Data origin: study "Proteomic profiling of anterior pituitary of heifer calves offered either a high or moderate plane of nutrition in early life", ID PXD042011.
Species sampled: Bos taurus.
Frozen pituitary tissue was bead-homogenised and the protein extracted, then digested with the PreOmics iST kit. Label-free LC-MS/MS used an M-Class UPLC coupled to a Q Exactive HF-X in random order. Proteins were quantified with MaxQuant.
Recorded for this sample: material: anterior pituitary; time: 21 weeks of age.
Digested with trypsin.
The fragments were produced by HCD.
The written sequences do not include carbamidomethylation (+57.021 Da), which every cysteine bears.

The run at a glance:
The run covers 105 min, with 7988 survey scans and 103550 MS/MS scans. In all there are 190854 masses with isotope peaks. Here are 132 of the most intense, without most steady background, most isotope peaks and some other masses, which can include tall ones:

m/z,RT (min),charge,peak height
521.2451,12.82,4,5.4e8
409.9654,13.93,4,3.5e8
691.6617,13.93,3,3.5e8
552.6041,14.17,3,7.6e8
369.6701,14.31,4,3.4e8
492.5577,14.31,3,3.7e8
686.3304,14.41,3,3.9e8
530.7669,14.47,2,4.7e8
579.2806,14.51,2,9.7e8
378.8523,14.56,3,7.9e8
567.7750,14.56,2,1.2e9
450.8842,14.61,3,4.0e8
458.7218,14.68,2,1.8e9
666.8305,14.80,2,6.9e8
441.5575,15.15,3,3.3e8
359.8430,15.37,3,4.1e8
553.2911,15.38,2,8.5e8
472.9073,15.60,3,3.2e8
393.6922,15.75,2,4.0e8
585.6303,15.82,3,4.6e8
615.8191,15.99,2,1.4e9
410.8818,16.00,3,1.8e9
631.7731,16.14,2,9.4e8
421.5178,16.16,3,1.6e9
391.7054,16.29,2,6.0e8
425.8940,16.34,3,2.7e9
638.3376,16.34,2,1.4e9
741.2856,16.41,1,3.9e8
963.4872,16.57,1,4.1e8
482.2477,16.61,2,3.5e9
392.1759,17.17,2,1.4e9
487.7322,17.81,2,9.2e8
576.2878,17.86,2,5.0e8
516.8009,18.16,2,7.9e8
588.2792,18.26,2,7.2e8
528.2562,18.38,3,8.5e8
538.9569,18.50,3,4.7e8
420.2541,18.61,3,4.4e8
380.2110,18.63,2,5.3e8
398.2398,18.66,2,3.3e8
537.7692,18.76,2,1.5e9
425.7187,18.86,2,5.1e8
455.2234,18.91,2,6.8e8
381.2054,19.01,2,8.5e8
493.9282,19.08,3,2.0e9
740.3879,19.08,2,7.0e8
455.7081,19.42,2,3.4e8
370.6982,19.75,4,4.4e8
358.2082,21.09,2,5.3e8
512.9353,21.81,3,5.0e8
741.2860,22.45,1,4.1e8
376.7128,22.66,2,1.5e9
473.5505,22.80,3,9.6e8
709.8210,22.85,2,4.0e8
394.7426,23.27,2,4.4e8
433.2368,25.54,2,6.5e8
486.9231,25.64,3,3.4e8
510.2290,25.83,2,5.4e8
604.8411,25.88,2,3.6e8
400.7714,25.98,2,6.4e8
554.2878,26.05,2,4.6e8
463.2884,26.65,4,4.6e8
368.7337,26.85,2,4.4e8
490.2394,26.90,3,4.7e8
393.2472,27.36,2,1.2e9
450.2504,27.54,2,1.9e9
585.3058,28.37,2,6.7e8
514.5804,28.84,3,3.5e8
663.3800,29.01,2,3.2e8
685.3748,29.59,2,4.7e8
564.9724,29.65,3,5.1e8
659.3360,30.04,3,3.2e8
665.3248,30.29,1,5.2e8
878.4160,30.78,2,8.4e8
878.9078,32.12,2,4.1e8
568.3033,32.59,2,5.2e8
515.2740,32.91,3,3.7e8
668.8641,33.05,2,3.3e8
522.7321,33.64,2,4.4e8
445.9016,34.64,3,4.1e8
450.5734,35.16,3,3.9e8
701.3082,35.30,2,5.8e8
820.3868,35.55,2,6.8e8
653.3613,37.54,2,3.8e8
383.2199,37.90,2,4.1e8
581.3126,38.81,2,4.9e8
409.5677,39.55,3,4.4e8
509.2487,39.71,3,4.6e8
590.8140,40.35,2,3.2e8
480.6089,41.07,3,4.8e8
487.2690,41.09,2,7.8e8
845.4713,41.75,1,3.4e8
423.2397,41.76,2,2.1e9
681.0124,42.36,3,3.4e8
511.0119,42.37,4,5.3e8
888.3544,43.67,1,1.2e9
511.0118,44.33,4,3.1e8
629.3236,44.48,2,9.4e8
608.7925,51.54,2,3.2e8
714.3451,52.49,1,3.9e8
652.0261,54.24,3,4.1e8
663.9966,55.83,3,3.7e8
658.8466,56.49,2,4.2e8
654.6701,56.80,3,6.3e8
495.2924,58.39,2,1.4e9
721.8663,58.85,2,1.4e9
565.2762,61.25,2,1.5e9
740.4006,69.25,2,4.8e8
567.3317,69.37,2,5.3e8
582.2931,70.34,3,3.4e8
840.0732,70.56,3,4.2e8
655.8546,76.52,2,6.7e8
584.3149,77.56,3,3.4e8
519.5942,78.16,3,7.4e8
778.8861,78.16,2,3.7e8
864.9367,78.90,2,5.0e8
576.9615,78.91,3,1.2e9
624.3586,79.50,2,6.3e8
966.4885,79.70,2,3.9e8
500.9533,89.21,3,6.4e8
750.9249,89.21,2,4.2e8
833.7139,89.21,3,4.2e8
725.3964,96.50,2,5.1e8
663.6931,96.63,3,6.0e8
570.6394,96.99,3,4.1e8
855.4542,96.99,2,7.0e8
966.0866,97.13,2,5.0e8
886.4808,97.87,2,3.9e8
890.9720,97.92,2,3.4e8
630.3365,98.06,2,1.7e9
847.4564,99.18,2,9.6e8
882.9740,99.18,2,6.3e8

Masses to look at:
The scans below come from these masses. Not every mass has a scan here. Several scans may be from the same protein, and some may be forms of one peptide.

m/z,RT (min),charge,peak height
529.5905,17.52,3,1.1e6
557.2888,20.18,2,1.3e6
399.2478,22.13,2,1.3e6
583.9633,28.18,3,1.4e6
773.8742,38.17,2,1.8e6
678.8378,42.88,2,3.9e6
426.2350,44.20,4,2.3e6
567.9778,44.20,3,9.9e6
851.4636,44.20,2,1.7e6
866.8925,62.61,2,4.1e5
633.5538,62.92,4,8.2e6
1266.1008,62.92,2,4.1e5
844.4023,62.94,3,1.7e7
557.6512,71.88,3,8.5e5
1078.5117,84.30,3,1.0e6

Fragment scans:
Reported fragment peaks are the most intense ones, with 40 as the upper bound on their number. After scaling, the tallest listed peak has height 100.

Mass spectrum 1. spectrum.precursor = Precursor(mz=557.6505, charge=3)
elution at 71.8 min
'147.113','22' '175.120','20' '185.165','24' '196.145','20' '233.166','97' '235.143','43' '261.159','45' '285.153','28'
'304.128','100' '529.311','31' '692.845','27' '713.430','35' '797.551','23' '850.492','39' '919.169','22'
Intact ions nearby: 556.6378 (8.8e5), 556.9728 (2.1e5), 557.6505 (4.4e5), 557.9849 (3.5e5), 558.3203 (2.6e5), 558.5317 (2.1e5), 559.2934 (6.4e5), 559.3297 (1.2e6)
Peak labels: [(175.120, "y(1)"), (529.311, "y(5)"), (713.430, "y(7)"), (850.492, "y(8)"), (261.159, "b(2)"), (233.166, "a(2)")]
ID: FLYVGGALHALPSGIR
Conf.: very likely, 90%

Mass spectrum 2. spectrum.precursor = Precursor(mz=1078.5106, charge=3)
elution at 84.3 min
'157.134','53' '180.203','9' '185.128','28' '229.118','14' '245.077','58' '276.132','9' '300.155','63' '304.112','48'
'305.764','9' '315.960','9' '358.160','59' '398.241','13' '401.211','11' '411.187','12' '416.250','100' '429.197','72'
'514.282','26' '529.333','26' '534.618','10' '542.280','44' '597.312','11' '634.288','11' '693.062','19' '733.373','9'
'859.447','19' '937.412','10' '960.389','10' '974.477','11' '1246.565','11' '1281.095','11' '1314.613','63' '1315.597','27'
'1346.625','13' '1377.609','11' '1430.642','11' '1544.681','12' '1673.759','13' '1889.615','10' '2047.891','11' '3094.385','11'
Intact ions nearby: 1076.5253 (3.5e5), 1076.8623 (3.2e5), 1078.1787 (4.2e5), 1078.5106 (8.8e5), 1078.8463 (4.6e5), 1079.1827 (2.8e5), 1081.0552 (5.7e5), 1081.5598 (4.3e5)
Peak labels: [(416.250, "y(4)"), (529.333, "y(5)"), (859.447, "y(8)"), (974.477, "y(9)"), (1315.597, "y(12)"), (1430.642, "y(13)"), (1673.759, "y(15)"), (1281.095, "y(23)++"), (1346.625, "y(24)++"), (185.128, "b(2)"), (300.155, "b(3)"), (429.197, "b(4)"), (542.280, "b(5)"), (960.389, "b(9)"), (398.241, "y(4)-H2O"), (411.187, "b(4)-H2O"), (157.134, "a(2)"), (514.282, "a(5)"), (229.118, "int LD"), (245.077, "int DE"), (276.132, "int FQ"), (358.160, "int LDE")]
ID: ALDELMDGDIIVFQKDDPEN(deam)DNSELPTAK
Conf.: likely, 70%
Other candidates: another sequence or form, long shot, 30%

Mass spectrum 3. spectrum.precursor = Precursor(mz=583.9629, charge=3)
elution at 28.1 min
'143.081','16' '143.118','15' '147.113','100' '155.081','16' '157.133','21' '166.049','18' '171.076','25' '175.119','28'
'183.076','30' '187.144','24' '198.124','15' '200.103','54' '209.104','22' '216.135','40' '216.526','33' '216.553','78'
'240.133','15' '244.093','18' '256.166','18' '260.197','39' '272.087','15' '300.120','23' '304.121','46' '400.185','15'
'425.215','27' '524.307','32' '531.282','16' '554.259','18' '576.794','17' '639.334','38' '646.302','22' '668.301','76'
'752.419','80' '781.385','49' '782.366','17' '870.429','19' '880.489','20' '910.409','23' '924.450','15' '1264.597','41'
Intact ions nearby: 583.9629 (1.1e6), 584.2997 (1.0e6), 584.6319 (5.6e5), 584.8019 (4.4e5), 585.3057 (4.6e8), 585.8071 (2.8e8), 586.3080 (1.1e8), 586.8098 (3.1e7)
Peak labels: [(175.119, "y(1)"), (425.215, "y(3)"), (554.259, "y(4)"), (668.301, "y(5)"), (781.385, "y(6)"), (200.103, "b(2)"), (870.429, "b(9)"), (183.076, "b(2)-NH3")]
ID: AQASKPASEVLNEYSR
Conf.: near certain, 99%

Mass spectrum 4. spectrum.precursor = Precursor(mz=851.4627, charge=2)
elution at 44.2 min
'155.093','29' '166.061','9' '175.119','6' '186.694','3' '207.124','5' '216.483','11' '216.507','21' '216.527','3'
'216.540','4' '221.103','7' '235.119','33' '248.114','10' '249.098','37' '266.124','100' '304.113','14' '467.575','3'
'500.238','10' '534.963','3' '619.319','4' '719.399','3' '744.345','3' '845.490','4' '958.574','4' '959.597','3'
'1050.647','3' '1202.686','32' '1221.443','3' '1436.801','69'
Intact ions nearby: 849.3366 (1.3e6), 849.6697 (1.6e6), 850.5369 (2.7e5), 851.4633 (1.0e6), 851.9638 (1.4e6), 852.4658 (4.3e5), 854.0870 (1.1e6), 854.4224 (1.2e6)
Peak labels: [(175.119, "y(1)"), (619.319, "y(6)"), (845.490, "y(8)"), (958.574, "y(9)"), (1202.686, "y(11)"), (1436.801, "y(13)"), (266.124, "b(2)"), (500.238, "b(4)"), (744.345, "b(6)"), (248.114, "b(2)-H2O"), (249.098, "b(2)-NH3"), (207.124, "int PH-CO"), (235.119, "int PH")]
ID: HQPHPFLLLGTTANR
Conf.: very likely, 90%

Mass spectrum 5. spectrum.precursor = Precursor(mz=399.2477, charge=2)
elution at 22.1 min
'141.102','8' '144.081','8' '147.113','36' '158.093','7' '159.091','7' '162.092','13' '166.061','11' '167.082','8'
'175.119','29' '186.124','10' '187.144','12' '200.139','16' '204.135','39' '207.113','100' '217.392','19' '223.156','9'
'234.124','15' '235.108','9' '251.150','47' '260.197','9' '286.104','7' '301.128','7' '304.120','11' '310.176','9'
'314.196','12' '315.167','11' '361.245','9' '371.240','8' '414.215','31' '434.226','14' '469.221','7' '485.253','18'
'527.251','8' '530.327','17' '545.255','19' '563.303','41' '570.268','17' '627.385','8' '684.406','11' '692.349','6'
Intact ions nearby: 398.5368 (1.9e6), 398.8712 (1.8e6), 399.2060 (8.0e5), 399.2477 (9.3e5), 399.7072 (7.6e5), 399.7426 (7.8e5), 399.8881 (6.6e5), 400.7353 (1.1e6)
Peak labels: [(147.113, "y(1)"), (530.327, "y(6)"), (627.385, "y(7)"), (314.196, "y(7)++"), (684.406, "y(8)"), (200.139, "y(2)-H2O")]
ID: LGPGAALAK
Conf.: very likely, 90%

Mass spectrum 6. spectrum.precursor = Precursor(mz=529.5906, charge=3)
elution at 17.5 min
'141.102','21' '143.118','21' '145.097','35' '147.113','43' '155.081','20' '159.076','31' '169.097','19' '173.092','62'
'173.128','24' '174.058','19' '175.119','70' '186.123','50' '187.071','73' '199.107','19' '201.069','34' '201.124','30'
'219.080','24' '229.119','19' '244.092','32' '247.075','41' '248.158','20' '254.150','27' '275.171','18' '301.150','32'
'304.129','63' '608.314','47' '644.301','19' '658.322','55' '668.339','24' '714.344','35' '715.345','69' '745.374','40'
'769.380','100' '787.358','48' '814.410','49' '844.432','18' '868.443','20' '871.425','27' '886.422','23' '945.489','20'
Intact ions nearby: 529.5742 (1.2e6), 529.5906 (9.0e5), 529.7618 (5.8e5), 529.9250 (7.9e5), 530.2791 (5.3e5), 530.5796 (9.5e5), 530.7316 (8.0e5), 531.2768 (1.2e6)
Peak labels: [(175.119, "y(1)"), (608.314, "y(5)"), (745.374, "y(6)"), (945.489, "y(8)"), (186.123, "b(2)"), (301.150, "b(3)"), (169.097, "b(2)-NH3")]
ID: GKDPDETVHSFAQR
Conf.: near certain, 99%

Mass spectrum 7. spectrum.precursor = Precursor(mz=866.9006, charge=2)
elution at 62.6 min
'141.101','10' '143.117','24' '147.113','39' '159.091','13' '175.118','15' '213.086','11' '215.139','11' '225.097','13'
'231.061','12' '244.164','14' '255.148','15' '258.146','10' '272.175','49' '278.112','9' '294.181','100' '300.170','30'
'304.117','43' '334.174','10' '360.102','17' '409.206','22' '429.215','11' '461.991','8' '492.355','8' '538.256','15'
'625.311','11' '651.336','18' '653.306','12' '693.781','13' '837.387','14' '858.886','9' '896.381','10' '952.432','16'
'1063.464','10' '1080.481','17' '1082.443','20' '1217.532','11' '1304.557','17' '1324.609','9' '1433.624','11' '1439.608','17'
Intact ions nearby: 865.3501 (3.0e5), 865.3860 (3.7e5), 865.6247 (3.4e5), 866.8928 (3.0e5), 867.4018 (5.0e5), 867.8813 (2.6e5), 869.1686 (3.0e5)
Peak labels: [(147.113, "y(1)"), (294.181, "y(2)"), (409.206, "y(3)"), (538.256, "y(4)"), (651.336, "y(5)"), (837.387, "y(7)"), (952.432, "y(8)"), (1080.481, "y(9)"), (1217.532, "y(10)"), (1304.557, "y(11)"), (1433.624, "y(12)"), (300.170, "b(2)"), (429.215, "b(3)"), (653.306, "b(5)"), (896.381, "b(7)"), (1082.443, "b(9)"), (1439.608, "b(12)"), (1063.464, "y(9)-NH3"), (272.175, "a(2)"), (625.311, "a(5)"), (225.097, "int SH"), (159.091, "imm(W)")]
ID: WLESHQDADIEDFK
Conf.: very likely, 90%

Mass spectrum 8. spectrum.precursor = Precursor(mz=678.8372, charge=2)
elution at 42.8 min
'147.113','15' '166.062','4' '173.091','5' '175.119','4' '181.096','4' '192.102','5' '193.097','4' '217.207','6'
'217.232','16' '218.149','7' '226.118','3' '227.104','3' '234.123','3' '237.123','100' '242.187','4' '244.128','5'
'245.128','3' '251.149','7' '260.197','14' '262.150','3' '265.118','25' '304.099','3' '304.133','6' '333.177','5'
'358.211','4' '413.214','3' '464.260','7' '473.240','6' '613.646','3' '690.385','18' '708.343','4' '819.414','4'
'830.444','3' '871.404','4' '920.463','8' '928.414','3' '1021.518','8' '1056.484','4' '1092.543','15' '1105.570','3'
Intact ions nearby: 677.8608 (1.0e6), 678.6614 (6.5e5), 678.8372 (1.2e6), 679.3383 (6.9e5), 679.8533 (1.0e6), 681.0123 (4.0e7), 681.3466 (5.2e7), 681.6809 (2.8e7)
Peak labels: [(147.113, "y(1)"), (218.149, "y(2)"), (333.177, "y(3)"), (690.385, "y(6)"), (819.414, "y(7)"), (920.463, "y(8)"), (1021.518, "y(9)"), (1092.543, "y(10)"), (265.118, "b(2)"), (237.123, "a(2)"), (173.091, "int AT"), (227.104, "int EP"), (245.128, "int PF"), (358.211, "int PFI"), (473.240, "int PFID")]
ID: TYATTEPFIDAK
Conf.: near certain, 99%

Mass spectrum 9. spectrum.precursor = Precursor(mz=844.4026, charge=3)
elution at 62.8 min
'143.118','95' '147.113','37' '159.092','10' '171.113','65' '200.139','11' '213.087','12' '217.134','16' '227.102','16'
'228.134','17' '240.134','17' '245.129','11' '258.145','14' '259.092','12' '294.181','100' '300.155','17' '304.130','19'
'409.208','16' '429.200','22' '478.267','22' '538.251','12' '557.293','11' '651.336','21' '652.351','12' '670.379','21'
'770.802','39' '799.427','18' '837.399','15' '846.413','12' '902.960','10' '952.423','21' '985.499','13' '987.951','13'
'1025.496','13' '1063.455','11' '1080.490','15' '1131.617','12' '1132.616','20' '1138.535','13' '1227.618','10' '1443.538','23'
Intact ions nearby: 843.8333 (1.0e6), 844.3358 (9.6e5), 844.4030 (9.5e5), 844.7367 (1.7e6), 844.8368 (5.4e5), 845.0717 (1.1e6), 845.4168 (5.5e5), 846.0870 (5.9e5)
Relative to scan 7, the neutral mass is about 798.40 Da heavier. The peaks in common include scan 7's y(1), y(2), y(3), y(4), y(5), y(7), y(8) and y(9). Shifted by that mass: that scan's b(3) to 1227.618 (b(10) here).
Peak labels: [(147.113, "y(1)"), (294.181, "y(2)"), (409.208, "y(3)"), (538.251, "y(4)"), (651.336, "y(5)"), (837.399, "y(7)"), (952.423, "y(8)"), (1080.490, "y(9)"), (987.951, "y(16)++"), (171.113, "b(2)"), (300.155, "b(3)"), (429.200, "b(4)"), (557.293, "b(5)"), (670.379, "b(6)"), (799.427, "b(7)"), (985.499, "b(8)"), (1227.618, "b(10)"), (1063.455, "y(9)-NH3"), (143.118, "a(2)"), (240.134, "int EK-H2O"), (258.145, "int EK"), (259.092, "int EE"), (159.092, "imm(W)")]
ID: AVEEKIEWLESHQDADIEDFK
Conf.: near certain, 99%

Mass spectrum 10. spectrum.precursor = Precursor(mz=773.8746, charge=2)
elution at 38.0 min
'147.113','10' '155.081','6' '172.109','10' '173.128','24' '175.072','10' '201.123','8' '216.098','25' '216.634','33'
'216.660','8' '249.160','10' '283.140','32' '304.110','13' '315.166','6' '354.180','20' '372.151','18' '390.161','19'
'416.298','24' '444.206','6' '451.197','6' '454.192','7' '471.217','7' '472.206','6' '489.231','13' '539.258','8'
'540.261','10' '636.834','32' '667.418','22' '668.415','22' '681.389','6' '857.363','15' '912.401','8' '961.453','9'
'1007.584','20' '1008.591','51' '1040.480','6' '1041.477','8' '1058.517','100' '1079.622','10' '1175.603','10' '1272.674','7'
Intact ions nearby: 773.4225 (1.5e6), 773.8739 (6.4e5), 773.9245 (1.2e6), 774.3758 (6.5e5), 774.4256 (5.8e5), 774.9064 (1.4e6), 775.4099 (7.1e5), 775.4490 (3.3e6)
Peak labels: [(147.113, "y(1)"), (961.453, "y(8)"), (1058.517, "y(9)"), (175.072, "b(2)"), (390.161, "b(4)"), (489.231, "b(5)"), (1041.477, "y(9)-NH3"), (372.151, "b(4)-H2O"), (471.217, "b(5)-H2O"), (472.206, "b(5)-NH3"), (315.166, "int SQV")]
ID: SSSQVPPMLQETDK
Conf.: very likely, 90%
Apparently also in the isolation window: GGAPGQAPGSVPGPGLVK (2+, m/z 773.42): b(4) 283.140, b(7) 539.258, y(7) 667.418, y(11) 1007.584

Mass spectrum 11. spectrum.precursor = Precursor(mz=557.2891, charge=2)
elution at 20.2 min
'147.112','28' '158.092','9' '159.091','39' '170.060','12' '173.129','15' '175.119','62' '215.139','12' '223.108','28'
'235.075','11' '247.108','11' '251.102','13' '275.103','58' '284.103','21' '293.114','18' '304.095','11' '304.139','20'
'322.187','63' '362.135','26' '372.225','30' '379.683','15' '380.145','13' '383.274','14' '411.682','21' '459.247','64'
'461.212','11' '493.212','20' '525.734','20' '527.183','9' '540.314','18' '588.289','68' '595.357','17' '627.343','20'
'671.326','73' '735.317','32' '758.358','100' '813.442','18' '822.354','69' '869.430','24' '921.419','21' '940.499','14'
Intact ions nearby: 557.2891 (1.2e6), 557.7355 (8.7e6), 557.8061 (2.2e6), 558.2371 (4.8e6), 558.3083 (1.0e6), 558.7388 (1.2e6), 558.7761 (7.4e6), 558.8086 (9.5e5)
Peak labels: [(147.112, "y(1)"), (372.225, "y(4)"), (540.314, "y(6)"), (627.343, "y(7)"), (813.442, "y(9)"), (671.326, "b(6)"), (284.103, "b(2)-NH3"), (159.091, "imm(W)")]
ID: WNSVSPAPAGK
Conf.: near certain, 99%

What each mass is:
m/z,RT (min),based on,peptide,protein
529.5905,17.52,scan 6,GKDPDETVHSFAQR,PPOX
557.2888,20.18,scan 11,WNSVSPAPAGK,MTDH
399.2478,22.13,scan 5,LGPGAALAK,SFT2D3
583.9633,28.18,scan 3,AQASKPASEVLNEYSR,USE1
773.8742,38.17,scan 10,SSSQVPPMLQETDK,MTDH
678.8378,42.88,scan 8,TYATTEPFIDAK,SYN1
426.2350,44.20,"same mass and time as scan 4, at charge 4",HQPHPFLLLGTTANR,GMPPA
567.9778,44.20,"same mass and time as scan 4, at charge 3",HQPHPFLLLGTTANR,GMPPA
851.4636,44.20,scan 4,HQPHPFLLLGTTANR,GMPPA
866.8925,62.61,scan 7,WLESHQDADIEDFK,HSPA5
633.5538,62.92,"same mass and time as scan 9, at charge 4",AVEEKIEWLESHQDADIEDFK,HSPA5
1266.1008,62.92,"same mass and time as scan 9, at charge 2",AVEEKIEWLESHQDADIEDFK,HSPA5
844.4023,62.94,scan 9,AVEEKIEWLESHQDADIEDFK,HSPA5
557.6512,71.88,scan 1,FLYVGGALHALPSGIR,PPOX
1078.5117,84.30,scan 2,ALDELMDGDIIVFQKDDPEN(deam)DNSELPTAK (uncertain),"USP7, if the peptide is right"

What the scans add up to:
- Scans 1 and 6: 2 peptides of Protoporphyrinogen oxidase (PPOX, P56602). These scans cover residues 98-113 and 139-152 of its 477 residues.
- Scans 7 and 9: 2 peptides of Endoplasmic reticulum chaperone BiP (HSPA5, Q0VCX2). These scans cover residues 598-618 of its 655 residues.
- Scans 10 and 11: 2 peptides of Metadherin (MTDH, Q24JZ4). These scans cover residues 305-315 and 533-546 of its 583 residues.